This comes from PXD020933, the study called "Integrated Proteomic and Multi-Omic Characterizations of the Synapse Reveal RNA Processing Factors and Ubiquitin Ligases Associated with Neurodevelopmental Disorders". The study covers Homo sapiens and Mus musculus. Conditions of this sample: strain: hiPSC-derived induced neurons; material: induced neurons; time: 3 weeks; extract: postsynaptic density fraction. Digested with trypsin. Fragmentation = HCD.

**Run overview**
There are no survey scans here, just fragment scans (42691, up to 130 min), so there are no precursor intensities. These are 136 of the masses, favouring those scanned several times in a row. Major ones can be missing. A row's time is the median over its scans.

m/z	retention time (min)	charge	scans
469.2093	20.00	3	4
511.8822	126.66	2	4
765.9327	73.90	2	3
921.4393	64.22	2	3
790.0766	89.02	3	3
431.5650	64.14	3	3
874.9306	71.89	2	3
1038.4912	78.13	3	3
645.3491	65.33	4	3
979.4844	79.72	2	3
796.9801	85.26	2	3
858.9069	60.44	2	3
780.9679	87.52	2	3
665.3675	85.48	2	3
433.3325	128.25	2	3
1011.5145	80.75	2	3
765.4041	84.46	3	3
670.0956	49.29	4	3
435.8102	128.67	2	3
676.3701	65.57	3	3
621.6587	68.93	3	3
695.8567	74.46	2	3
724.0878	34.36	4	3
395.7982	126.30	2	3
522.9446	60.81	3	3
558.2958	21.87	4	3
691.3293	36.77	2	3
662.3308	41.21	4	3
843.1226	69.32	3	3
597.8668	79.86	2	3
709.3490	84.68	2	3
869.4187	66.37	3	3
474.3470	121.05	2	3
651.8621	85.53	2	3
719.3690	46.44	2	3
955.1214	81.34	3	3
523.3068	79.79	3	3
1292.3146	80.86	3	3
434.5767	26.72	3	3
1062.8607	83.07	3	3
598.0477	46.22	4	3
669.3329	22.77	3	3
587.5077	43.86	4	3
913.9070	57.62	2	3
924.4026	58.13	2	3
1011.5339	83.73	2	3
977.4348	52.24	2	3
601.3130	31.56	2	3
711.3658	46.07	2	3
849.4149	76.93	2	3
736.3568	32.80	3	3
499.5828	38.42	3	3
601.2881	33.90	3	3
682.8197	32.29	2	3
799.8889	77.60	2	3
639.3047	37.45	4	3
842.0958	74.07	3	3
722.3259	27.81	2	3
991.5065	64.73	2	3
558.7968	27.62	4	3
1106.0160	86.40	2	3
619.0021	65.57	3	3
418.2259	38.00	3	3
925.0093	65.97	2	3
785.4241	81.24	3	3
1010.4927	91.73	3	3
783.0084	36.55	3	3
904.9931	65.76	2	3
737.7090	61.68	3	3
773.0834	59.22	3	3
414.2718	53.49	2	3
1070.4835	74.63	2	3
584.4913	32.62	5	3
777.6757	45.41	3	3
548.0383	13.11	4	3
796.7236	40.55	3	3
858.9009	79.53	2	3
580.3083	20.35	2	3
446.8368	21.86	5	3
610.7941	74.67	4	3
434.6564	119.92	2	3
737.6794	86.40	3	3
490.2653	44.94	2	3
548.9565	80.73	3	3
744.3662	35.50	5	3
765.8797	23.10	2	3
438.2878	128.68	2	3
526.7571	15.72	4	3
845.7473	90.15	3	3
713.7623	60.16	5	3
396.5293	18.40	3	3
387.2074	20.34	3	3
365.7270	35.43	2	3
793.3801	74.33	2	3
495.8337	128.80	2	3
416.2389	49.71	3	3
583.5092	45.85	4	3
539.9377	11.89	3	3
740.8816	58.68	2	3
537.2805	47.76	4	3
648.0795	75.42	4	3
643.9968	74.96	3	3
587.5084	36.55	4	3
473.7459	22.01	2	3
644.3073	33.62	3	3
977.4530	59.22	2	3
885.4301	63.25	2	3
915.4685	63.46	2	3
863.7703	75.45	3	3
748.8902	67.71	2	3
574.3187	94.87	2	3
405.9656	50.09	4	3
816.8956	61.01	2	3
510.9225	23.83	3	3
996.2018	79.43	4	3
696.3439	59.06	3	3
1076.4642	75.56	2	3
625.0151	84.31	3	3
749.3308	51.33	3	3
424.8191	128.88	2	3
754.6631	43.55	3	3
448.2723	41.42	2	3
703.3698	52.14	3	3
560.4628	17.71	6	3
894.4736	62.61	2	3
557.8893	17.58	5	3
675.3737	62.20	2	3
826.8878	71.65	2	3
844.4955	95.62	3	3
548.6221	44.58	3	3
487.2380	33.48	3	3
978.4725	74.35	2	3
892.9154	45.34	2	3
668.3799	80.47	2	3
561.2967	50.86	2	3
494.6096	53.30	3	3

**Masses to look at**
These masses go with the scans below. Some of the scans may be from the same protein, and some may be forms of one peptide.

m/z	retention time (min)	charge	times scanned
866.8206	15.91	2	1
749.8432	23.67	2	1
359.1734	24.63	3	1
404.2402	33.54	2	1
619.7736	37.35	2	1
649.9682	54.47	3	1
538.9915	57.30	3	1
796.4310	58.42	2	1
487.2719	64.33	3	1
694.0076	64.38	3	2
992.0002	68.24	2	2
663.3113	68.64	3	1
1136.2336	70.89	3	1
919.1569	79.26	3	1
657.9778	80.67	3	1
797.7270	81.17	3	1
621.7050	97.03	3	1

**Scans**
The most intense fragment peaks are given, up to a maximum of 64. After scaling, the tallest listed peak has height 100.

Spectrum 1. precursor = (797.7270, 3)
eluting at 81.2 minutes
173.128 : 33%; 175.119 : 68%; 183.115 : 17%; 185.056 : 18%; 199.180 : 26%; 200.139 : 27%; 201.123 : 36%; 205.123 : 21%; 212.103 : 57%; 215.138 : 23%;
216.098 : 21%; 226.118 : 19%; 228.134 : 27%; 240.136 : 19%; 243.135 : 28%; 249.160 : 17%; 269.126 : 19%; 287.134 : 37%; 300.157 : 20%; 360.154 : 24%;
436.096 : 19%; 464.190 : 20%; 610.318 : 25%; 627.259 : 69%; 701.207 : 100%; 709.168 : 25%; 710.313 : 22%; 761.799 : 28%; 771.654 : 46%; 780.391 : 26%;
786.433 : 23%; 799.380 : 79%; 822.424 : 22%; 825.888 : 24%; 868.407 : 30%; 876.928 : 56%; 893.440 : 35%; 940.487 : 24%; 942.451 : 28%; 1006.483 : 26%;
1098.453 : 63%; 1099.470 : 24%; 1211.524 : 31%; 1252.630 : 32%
Candidate sequences:
1. SQAVLEIPNVQLDDAGIYEC(cam)R via the M+1 peak (55%)
2. SQAVLEIPN(deam)VQLDDAGIYEC(cam)R (30%)
3. SQAVLEIPNVQ(deam)LDDAGIYEC(cam)R (5%)
Source protein: Contactin-5 (CNTN5, O94779)
Ions assigned for the first candidate: y(1)+ at 175.119, b(2)+ at 216.098, b(3)-H2O+ at 269.126, b(3)+ at 287.134, y(3)+ at 464.190, b(6)-H2O+ at 610.318, y(4)+ at 627.259, y(7)+ at 868.407, y(9)+ at 1098.453, y(10)+ at 1211.524

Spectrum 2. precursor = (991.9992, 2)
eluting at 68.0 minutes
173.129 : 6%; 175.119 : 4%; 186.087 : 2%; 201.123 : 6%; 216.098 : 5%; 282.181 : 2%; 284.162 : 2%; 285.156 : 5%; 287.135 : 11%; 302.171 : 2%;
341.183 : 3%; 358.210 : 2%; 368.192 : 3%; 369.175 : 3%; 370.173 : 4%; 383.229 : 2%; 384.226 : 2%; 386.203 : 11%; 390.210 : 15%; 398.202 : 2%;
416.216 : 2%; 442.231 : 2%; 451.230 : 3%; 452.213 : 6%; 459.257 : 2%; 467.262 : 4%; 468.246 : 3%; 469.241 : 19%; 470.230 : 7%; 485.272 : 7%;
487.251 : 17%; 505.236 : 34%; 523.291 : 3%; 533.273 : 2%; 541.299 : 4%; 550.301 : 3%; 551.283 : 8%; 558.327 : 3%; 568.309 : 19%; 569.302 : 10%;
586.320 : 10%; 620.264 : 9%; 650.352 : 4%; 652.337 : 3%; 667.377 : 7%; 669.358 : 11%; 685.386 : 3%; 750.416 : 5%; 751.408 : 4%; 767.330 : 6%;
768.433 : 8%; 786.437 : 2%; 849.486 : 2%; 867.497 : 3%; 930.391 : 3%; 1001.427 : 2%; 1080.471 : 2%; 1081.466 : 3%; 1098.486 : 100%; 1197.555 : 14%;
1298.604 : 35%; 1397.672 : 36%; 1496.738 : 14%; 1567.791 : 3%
Candidate sequences: unknown

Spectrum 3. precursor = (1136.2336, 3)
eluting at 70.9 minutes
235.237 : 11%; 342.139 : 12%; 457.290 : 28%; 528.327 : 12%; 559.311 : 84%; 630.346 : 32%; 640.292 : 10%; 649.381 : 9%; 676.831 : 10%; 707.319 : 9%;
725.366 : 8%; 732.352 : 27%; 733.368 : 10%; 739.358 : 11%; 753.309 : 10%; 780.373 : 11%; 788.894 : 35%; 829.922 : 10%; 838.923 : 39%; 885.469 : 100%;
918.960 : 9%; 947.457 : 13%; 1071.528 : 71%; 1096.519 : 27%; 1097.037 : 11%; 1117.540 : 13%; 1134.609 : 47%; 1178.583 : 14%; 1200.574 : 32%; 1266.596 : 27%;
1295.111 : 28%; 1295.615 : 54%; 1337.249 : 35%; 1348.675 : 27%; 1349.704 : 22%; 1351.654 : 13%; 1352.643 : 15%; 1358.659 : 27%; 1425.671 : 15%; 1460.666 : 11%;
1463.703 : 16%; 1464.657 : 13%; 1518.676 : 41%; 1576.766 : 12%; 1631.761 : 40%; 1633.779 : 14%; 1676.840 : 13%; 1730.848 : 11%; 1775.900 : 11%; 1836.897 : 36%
Candidate sequences:
1. VGVYNNKGDGPFSQIVVIC(cam)SAEGEPSAAPTDVK via the M+1 peak (90%)
Source protein: Contactin-5 (CNTN5, O94779)
Ions assigned: y(5)+ at 559.311, y(6)+ at 630.346, b(14)++ at 732.352, b(15)-NH3++ at 780.373, b(15)++ at 788.894, b(16)-NH3++ at 829.922, y(9)+ at 885.469, b(9)+ at 947.457, y(11)+ at 1071.528, y(12)+ at 1200.574, y(14)+ at 1358.659, b(14)+ at 1463.703, y(15)+ at 1518.676, b(15)+ at 1576.766, y(16)+ at 1631.761, y(17)+ at 1730.848

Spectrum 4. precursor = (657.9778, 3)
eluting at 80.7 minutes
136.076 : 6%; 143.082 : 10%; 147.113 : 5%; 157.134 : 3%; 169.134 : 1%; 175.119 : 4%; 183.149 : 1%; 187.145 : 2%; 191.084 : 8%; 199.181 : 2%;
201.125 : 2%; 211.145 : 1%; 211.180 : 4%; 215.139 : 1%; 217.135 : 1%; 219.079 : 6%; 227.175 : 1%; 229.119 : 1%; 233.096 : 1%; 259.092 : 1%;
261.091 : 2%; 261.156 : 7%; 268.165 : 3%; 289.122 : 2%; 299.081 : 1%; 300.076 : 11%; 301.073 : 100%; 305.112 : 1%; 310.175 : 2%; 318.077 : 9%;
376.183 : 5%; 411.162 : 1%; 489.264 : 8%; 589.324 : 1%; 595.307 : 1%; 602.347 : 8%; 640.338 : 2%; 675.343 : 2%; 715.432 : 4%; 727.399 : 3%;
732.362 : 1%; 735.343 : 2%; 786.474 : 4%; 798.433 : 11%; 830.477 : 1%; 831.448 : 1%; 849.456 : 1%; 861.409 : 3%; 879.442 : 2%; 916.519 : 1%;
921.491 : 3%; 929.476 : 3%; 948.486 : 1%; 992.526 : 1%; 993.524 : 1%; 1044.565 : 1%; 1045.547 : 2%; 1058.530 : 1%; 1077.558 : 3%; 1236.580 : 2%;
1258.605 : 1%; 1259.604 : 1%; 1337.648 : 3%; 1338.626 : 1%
Candidate sequences:
1. SMATIMTDEIFHDVAYK (90%)
Source protein: Electroneutral sodium bicarbonate exchanger 1 (SLC4A8, Q2Y0W8)
Ions assigned: imm Y at 136.076, y(1)+ at 147.113, a(2)+ at 191.084, b(2)+ at 219.079, y(2)+ at 310.175, y(5)+ at 595.307, y(6)+ at 732.362, y(7)-H2O+ at 861.409, y(7)+ at 879.442, y(8)+ at 992.526, y(10)+ at 1236.580, y(11)+ at 1337.648
Likely co-fragmented peptide: KIEDLGAAMEEALILDNK/3 at m/z 658.35, with y(2)+ at 261.156, y(3)+ at 376.183, y(4)+ at 489.264, y(5)+ at 602.347, y(6)+ at 715.432, b(7)+ at 727.399, y(7)+ at 786.474, b(8)+ at 798.433, b(9)+ at 929.476

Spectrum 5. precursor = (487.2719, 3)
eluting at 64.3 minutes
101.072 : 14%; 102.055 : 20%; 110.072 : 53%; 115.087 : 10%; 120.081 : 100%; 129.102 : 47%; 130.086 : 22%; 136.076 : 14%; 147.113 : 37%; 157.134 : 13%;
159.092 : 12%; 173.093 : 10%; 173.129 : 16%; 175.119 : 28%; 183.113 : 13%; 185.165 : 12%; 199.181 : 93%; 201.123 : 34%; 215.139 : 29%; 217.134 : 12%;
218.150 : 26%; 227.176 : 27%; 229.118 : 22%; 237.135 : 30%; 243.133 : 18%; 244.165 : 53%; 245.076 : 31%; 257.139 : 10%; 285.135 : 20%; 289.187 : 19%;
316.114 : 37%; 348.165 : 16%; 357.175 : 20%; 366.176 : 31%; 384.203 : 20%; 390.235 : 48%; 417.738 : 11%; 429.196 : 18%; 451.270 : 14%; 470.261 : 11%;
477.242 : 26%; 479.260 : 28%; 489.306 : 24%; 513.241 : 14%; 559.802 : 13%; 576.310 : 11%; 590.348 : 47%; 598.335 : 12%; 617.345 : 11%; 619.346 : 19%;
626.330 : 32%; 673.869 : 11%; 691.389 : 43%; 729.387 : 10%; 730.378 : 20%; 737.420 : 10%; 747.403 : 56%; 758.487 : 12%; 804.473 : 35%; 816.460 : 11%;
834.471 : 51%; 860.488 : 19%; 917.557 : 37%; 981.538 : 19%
Candidate sequences:
1. IEVHFPFTVTAAK (99%)
Source protein: Contactin-5 (CNTN5, O94779)
Ions assigned: imm E at 102.055, imm H at 110.072, imm F at 120.081, y(1)-H2O+ at 129.102, y(1)-NH3+ at 130.086, y(1)+ at 147.113, int TA at 173.093, y(2)-NH3+ at 201.123, a(2)+ at 215.139, y(2)+ at 218.150, int VH at 237.135, b(2)+ at 243.133, int HF-CO at 257.139, int HF at 285.135, y(3)+ at 289.187, int EVH-H2O at 348.165, int EVH at 366.176, int VHF at 384.203, y(4)+ at 390.235, y(8)++ at 417.738, a(4)+ at 451.270, b(8)-H2O++ at 477.242, b(4)+ at 479.260, y(5)+ at 489.306, y(10)++ at 559.802, y(6)+ at 590.348, a(5)+ at 598.335, b(5)+ at 626.330, y(7)+ at 737.420, y(8)-H2O+ at 816.460, y(8)+ at 834.471, y(9)+ at 981.538
Likely co-fragmented peptide: IDEAILITWTKR/3 at m/z 486.95, with y(1)+ at 175.119, b(2)+ at 229.118, b(4)+ at 429.196, y(5)+ at 691.389, y(6)+ at 804.473, y(7)+ at 917.557

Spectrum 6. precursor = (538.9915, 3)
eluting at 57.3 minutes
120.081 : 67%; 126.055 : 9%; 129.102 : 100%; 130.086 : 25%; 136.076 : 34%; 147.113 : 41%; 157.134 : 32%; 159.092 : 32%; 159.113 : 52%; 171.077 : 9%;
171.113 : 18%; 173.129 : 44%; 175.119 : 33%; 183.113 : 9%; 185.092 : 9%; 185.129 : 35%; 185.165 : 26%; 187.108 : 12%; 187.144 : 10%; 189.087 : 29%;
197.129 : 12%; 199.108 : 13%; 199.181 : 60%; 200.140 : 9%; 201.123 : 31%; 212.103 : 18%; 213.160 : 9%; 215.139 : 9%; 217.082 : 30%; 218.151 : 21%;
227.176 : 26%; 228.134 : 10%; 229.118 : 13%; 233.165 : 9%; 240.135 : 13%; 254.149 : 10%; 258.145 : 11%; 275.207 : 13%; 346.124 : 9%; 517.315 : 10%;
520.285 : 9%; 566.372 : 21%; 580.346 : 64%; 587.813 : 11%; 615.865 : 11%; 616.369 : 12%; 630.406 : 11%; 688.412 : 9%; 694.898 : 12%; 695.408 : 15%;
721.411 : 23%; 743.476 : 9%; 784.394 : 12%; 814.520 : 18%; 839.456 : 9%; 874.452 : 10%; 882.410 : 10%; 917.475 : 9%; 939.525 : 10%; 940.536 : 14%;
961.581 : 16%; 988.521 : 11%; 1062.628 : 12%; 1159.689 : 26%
Candidate sequences:
1. ILASAPTFALNQLKK (99%)
Source protein: Contactin-5 (CNTN5, O94779)
Ions assigned: imm F at 120.081, y(1)-H2O+ at 129.102, y(1)-NH3+ at 130.086, y(1)+ at 147.113, a(2)+ at 199.181, b(2)+ at 227.176, y(2)+ at 275.207, y(10)++ at 580.346, y(11)++ at 615.865, y(11)++ M+1 at 616.369, y(13)++ at 694.898, y(6)+ at 743.476, y(7)+ at 814.520, y(8)+ at 961.581, y(9)+ at 1062.628, y(10)+ at 1159.689

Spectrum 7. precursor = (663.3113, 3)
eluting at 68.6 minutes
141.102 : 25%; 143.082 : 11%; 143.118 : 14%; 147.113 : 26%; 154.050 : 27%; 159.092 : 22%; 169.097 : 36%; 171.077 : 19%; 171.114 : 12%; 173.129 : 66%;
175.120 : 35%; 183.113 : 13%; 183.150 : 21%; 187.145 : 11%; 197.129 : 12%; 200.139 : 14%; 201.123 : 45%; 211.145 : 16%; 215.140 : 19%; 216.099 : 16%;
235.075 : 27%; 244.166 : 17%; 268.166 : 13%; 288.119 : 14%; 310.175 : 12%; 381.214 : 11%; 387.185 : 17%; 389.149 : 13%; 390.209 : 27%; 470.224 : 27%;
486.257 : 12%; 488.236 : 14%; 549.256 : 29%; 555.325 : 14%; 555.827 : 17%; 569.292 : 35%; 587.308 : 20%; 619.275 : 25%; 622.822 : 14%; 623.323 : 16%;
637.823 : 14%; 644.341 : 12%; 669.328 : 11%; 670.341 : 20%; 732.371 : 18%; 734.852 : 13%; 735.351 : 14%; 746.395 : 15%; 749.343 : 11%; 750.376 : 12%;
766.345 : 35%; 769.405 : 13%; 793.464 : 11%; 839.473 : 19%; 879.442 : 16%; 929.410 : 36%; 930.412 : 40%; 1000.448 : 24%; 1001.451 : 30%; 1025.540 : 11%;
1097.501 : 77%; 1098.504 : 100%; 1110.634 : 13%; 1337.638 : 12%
Against scan 4, this peptide measures about 16.00 Da heavier. Shared peaks include that scan's y(1)+, y(2)+, y(6)+, y(7)+ and y(11)+. Shifted by that mass: scan 4's b(2)+ to 235.075.
Candidate sequences:
1. SM(ox)ATIMTDEIFHDVAYK (90%)
Source protein: Electroneutral sodium bicarbonate exchanger 1 (SLC4A8, Q2Y0W8)
Ions assigned: y(1)+ at 147.113, b(2)-CH4SO+ at 171.077, b(2)+ at 235.075, y(2)+ at 310.175, y(3)+ at 381.214, b(4)-H2O+ at 389.149, y(11)++ at 669.328, y(6)+ at 732.371, y(12)++ at 734.852, y(12)++ M+1 at 735.351, y(7)+ at 879.442, y(11)+ at 1337.638

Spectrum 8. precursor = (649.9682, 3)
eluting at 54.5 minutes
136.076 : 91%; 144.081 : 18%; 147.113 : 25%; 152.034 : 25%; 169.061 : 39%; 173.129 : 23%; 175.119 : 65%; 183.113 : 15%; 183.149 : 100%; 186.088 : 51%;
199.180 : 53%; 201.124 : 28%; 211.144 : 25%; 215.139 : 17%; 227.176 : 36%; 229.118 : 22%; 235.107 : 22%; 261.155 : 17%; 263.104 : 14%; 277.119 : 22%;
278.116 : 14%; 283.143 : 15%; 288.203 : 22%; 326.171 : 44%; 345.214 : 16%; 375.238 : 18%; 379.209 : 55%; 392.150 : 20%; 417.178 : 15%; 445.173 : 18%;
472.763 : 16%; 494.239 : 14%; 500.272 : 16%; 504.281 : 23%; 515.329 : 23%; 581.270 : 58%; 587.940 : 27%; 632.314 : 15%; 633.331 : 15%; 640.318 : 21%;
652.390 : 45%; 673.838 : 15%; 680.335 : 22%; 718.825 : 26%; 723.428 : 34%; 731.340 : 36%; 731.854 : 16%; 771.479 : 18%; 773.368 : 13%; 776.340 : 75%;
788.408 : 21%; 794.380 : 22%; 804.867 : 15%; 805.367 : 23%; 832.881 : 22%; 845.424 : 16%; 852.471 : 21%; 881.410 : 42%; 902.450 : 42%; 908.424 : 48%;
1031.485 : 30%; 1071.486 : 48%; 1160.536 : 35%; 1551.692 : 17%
Candidate sequences:
1. GQPIDFEEEGGHFESIR via the M+1 peak (99%)
Source protein: Contactin-5 (CNTN5, O94779)
Ions assigned: b(2)-NH3+ at 169.061, y(1)+ at 175.119, b(2)+ at 186.088, b(3)+ at 283.143, y(2)+ at 288.203, int PID at 326.171, y(3)+ at 375.238, y(4)+ at 504.281, y(15)+++ at 587.940, y(5)-H2O+ at 633.331, y(12)++ at 718.825, y(13)++ at 776.340, y(6)+ at 788.408, y(14)++ at 832.881, y(7)+ at 845.424, y(15)++ at 881.410, y(8)+ at 902.450, y(9)+ at 1031.485, y(10)+ at 1160.536

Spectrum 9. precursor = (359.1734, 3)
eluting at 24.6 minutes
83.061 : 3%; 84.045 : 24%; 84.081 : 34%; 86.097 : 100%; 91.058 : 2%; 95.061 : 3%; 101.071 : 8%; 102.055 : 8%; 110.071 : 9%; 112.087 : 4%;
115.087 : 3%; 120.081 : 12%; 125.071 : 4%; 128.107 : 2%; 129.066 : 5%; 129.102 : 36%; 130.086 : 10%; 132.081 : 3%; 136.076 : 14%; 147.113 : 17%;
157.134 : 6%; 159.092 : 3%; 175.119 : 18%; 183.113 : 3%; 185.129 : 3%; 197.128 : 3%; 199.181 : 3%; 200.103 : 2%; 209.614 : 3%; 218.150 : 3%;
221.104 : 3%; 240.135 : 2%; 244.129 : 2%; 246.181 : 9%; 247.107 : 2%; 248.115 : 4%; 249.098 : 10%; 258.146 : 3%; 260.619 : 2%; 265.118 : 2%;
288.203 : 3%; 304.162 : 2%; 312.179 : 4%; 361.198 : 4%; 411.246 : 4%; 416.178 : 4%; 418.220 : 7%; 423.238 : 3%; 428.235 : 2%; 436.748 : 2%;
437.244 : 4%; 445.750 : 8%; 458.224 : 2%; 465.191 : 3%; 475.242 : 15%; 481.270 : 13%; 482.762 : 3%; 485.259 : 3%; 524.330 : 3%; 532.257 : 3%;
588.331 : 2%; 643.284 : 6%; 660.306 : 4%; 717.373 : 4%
Candidate sequences:
1. QHFSTGGWR (99%)
Source protein: (E3-independent) E2 ubiquitin-conjugating enzyme (UBE2O, Q9C0C9)
Ions assigned: imm Q-NH3 at 84.045, a(1)+ at 101.071, imm H at 110.071, imm R-NH3 at 112.087, imm F at 120.081, imm W at 159.092, y(1)+ at 175.119, y(3)++ at 209.614, b(2)-H2O+ at 248.115, b(2)-NH3+ at 249.098, y(2)+ at 361.198, y(3)+ at 418.220, y(4)+ at 475.242

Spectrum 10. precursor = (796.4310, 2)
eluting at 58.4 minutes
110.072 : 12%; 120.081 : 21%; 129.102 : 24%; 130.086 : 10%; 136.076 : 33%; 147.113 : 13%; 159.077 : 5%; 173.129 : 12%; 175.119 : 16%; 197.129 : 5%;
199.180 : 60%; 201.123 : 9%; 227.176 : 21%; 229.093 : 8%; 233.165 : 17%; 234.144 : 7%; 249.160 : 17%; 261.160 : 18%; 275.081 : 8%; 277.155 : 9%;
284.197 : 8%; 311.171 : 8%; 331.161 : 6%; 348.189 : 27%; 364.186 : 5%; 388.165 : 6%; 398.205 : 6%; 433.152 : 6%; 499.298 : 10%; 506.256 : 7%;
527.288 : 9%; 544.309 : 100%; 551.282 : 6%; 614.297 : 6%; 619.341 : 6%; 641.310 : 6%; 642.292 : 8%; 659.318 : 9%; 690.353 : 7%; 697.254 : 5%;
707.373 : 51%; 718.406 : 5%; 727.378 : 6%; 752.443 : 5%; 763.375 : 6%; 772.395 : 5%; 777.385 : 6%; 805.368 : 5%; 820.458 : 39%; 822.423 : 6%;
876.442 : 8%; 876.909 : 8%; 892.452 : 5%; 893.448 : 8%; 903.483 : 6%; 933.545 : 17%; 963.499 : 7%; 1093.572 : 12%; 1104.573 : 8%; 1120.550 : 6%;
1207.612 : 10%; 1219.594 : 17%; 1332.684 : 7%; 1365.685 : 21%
Candidate sequences:
1. LIGTNC(cam)IIYPVNSK (99%)
Source protein: (E3-independent) E2 ubiquitin-conjugating enzyme (UBE2O, Q9C0C9)
Ions assigned: y(1)-H2O+ at 129.102, y(1)-NH3+ at 130.086, imm Y at 136.076, y(1)+ at 147.113, int GT at 159.077, int PV at 197.129, a(2)+ at 199.180, b(2)+ at 227.176, y(2)+ at 234.144, int IY-CO at 249.160, int NC(cam) at 275.081, int IY at 277.155, b(3)+ at 284.197, int PVN at 311.171, y(3)-NH3+ at 331.161, y(3)+ at 348.189, int NC(cam)I at 388.165, int PVNS at 398.205, int GTNC(cam) at 433.152, y(5)-NH3+ at 527.288, y(5)+ at 544.309, b(6)-H2O+ at 641.310, b(6)-NH3+ at 642.292, b(6)+ at 659.318, y(6)-NH3+ at 690.353, y(6)+ at 707.373, y(7)+ at 820.458, y(8)+ at 933.545, y(9)+ at 1093.572, y(10)+ at 1207.612, y(12)+ at 1365.685

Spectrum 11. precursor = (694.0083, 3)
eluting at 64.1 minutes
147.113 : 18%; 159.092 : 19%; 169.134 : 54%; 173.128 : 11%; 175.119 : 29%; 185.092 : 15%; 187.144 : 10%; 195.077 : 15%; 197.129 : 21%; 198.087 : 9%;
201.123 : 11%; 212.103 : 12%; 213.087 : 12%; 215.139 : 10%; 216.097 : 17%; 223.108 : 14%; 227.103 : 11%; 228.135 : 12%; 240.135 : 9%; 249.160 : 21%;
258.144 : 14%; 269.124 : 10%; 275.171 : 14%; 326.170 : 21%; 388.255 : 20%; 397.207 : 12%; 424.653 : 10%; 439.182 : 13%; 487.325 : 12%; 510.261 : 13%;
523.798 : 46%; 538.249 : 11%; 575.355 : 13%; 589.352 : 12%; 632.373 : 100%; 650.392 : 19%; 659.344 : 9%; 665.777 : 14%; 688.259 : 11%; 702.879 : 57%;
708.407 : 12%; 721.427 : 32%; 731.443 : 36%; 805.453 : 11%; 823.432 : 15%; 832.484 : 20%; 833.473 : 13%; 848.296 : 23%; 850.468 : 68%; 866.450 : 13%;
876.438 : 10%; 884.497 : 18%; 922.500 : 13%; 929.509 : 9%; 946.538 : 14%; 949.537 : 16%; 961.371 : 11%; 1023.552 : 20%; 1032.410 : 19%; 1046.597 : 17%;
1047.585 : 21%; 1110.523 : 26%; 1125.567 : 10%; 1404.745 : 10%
Candidate sequences:
1. DSGHYQC(cam)LATNTVGSILSR via the M+1 peak (99%)
Source protein: Contactin-5 (CNTN5, O94779)
Ions assigned: y(1)+ at 175.119, int TVG-H2O at 240.135, int TVG at 258.144, b(7)++ at 424.653, y(5)+ at 575.355, y(6)+ at 632.373, b(12)-H2O++ at 665.777, b(6)+ at 688.259, y(7)+ at 731.443, y(8)+ at 832.484, b(7)+ at 848.296, y(9)-NH3+ at 929.509, y(9)+ at 946.538, b(8)+ at 961.371, b(9)+ at 1032.410, y(10)+ at 1047.585

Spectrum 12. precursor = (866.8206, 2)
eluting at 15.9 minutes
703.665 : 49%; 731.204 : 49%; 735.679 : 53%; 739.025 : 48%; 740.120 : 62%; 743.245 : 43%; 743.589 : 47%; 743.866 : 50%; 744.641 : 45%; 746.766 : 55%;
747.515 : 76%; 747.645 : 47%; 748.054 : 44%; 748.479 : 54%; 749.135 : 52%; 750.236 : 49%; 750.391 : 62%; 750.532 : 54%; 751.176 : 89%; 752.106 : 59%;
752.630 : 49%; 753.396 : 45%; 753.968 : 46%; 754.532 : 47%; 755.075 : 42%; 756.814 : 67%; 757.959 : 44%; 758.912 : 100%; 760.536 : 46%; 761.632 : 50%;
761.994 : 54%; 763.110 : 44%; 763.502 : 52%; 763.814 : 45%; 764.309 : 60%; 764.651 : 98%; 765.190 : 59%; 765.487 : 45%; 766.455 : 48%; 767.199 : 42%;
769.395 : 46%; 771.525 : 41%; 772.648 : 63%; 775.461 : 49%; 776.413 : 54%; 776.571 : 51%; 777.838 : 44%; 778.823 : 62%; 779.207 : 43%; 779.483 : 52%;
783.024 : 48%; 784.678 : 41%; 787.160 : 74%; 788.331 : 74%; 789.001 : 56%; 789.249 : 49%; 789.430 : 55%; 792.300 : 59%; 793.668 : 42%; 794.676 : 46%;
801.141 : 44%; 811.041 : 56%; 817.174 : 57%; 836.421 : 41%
Candidate sequences: unknown

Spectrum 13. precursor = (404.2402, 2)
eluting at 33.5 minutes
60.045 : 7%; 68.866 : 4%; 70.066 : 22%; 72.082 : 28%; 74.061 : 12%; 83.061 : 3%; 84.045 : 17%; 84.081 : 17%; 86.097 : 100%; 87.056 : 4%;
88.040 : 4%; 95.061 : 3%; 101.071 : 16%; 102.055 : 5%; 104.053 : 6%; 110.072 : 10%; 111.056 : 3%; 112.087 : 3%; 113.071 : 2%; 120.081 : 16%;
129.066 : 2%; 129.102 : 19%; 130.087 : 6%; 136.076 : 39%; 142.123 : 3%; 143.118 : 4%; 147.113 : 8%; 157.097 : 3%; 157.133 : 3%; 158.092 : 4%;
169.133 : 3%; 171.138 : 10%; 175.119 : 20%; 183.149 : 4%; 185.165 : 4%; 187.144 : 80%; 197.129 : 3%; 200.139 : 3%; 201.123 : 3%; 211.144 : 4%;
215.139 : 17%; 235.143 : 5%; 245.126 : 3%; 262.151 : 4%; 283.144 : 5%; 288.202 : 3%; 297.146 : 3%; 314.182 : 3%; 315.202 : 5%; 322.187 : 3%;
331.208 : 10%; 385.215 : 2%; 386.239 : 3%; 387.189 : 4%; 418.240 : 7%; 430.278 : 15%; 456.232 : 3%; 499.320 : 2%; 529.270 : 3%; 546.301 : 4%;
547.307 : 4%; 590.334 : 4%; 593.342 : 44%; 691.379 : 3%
Candidate sequences:
1. TLYVGVR (95%)
Source protein: Electroneutral sodium bicarbonate exchanger 1 (SLC4A8, Q2Y0W8)
Ions assigned: imm V at 72.082, a(1)+ at 74.061, imm L/I at 86.097, imm R-NH3 at 112.087, int VG-CO at 129.102, imm Y at 136.076, int VG at 157.097, y(1)-NH3+ at 158.092, y(1)+ at 175.119, a(2)+ at 187.144, b(2)-H2O+ at 197.129, b(2)+ at 215.139, y(3)-NH3+ at 314.182, y(3)+ at 331.208, y(4)+ at 430.278, y(5)+ at 593.342

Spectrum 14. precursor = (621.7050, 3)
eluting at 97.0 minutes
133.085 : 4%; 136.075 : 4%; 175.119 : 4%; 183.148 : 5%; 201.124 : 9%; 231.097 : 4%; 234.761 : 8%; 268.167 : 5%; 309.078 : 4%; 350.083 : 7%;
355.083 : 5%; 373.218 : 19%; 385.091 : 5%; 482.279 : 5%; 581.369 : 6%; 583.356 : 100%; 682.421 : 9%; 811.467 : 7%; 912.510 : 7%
Candidate sequences:
1. LSPAVLLSGLTEVPIPTR (90%)
Source protein: Electroneutral sodium bicarbonate exchanger 1 (SLC4A8, Q2Y0W8)
Ions assigned: y(1)+ at 175.119, b(2)+ at 201.124, int TE at 231.097, int PAV at 268.167, y(3)+ at 373.218, b(6)+ at 581.369, y(5)+ at 583.356, y(6)+ at 682.421, y(7)+ at 811.467, y(8)+ at 912.510

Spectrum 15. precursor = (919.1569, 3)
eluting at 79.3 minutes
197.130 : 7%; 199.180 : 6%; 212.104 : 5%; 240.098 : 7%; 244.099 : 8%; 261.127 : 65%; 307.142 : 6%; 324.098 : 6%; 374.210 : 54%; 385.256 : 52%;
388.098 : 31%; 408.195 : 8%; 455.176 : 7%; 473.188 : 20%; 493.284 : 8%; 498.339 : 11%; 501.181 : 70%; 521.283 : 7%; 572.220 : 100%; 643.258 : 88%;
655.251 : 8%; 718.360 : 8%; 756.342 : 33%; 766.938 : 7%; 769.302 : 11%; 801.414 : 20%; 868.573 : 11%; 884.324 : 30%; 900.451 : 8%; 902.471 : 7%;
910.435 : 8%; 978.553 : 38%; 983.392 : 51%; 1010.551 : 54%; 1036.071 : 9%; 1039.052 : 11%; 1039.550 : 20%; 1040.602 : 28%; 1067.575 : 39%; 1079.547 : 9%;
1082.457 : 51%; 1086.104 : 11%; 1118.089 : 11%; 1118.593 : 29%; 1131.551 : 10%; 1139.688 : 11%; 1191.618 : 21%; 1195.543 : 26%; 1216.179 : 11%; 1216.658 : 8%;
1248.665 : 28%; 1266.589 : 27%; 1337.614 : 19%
Candidate sequences:
1. IM(ox)LFTGGPPTQGPGM(ox)VVGDELKIPIR (90%)
Source protein: Protein transport protein Sec23B (SEC23B, Q15437)
Ions assigned: b(2)-CH4SO+ at 197.130, int GGP at 212.104, b(2)+ at 261.127, b(3)+ at 374.210, y(3)+ at 385.256, int M(ox)LF at 408.195, a(4)+ at 493.284, y(4)+ at 498.339, b(4)+ at 521.283, b(7)-H2O+ at 718.360, y(7)+ at 868.573, y(19)-CH4SO++ at 978.553, y(19)++ at 1010.551, y(20)++ at 1039.052, y(20)++ M+1 at 1039.550, y(9)+ at 1040.602, y(21)++ at 1067.575, y(22)++ at 1118.089, y(22)++ M+1 at 1118.593, y(10)+ at 1139.688, y(23)++ at 1191.618

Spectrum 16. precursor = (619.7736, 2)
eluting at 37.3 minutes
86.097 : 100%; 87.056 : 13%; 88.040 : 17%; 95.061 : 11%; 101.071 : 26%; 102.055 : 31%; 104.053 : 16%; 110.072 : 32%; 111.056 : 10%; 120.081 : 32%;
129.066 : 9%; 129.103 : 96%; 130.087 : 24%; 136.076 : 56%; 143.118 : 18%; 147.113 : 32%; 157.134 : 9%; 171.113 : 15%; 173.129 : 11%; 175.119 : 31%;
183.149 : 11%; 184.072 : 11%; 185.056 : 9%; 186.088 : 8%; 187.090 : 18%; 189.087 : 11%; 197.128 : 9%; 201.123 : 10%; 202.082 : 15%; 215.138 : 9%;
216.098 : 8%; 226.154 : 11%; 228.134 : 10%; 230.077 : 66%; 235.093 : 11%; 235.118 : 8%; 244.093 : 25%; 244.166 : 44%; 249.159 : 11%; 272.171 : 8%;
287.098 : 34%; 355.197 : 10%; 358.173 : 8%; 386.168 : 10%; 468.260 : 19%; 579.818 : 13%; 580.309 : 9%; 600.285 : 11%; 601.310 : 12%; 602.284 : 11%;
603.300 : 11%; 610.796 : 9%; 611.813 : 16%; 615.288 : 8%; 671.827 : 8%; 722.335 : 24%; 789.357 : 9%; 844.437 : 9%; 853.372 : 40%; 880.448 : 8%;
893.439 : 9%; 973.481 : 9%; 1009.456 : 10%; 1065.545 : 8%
Candidate sequences:
1. NDGVMGEYEPK (99%)
Source protein: Contactin-5 (CNTN5, O94779) (or a close relative)
Ions assigned: a(1)+ at 87.056, imm D at 88.040, imm E at 102.055, imm M at 104.053, y(1)-H2O+ at 129.103, y(1)-NH3+ at 130.087, imm Y at 136.076, y(1)+ at 147.113, a(2)+ at 202.082, y(2)-H2O+ at 226.154, b(2)+ at 230.077, y(2)+ at 244.166, b(3)+ at 287.098, y(3)-H2O+ at 355.197, a(4)+ at 358.173, b(4)+ at 386.168, y(6)+ at 722.335, y(7)+ at 853.372, y(9)+ at 1009.456

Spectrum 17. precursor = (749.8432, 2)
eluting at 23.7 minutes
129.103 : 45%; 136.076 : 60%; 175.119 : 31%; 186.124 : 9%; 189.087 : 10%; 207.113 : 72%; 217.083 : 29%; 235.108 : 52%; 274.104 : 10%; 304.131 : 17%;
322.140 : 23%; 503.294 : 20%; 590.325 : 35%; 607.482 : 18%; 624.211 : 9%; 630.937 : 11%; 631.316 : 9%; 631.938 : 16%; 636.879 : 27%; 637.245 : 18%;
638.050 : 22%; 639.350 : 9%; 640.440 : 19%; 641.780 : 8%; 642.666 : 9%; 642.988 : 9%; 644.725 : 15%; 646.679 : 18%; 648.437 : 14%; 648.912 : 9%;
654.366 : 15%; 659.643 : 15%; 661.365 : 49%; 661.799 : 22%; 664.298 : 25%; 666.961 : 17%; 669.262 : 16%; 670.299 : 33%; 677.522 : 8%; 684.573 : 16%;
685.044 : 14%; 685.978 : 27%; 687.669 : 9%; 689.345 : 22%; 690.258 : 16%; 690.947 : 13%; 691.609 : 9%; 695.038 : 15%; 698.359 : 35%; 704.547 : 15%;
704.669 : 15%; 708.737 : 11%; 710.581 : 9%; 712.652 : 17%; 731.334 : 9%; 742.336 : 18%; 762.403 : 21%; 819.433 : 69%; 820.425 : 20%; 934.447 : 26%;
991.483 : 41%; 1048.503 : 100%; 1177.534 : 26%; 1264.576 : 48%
Candidate sequences:
1. AYSEGGDGTASSQIR (99%)
Source protein: Contactin-5 (CNTN5, O94779)
Ions assigned: imm Y at 136.076, y(1)+ at 175.119, int SE-CO at 189.087, a(2)+ at 207.113, int SE at 217.083, b(2)+ at 235.108, int SEG at 274.104, b(3)-H2O+ at 304.131, b(3)+ at 322.140, y(4)+ at 503.294, y(5)+ at 590.325, y(6)+ at 661.365, y(8)+ at 819.433, y(10)+ at 991.483, y(11)+ at 1048.503, y(13)+ at 1264.576

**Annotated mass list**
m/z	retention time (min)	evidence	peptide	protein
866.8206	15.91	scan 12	unknown	-
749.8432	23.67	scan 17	AYSEGGDGTASSQIR	CNTN5
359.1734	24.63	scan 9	QHFSTGGWR	UBE2O
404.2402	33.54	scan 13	TLYVGVR	SLC4A8
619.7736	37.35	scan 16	NDGVMGEYEPK	CNTN5 (or a close relative)
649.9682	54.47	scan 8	GQPIDFEEEGGHFESIR via the M+1 peak	CNTN5
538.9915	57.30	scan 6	ILASAPTFALNQLKK	CNTN5
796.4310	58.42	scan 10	LIGTNC(cam)IIYPVNSK	UBE2O
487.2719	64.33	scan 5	IEVHFPFTVTAAK	CNTN5
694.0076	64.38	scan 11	DSGHYQC(cam)LATNTVGSILSR via the M+1 peak	CNTN5
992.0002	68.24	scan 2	unknown	-
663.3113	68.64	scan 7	SM(ox)ATIMTDEIFHDVAYK	SLC4A8
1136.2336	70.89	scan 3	VGVYNNKGDGPFSQIVVIC(cam)SAEGEPSAAPTDVK via the M+1 peak	CNTN5
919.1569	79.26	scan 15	IM(ox)LFTGGPPTQGPGM(ox)VVGDELKIPIR	SEC23B
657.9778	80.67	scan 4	SMATIMTDEIFHDVAYK	SLC4A8
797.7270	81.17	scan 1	SQAVLEIPNVQLDDAGIYEC(cam)R via the M+1 peak (uncertain)	CNTN5
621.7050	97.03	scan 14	LSPAVLLSGLTEVPIPTR	SLC4A8

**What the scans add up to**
- Scans 1, 3, 5, 6, 8, 11, 16 and 17: 8 peptides of Contactin-5 (CNTN5, O94779). These scans cover residues 167-185, 291-314, 350-370, 475-489, 611-627, 851-883 and 1047-1061 of its 1100 residues. 1 of the peptides could also come from a close relative.
- Scans 4, 7, 13 and 14: 3 peptides of Electroneutral sodium bicarbonate exchanger 1 (SLC4A8, Q2Y0W8). These scans cover residues 47-53, 321-338 and 359-375 of its 1093 residues.
- Scans 9 and 10: 2 peptides of (E3-independent) E2 ubiquitin-conjugating enzyme (UBE2O, Q9C0C9). These scans cover residues 177-190 and 1129-1137 of its 1292 residues.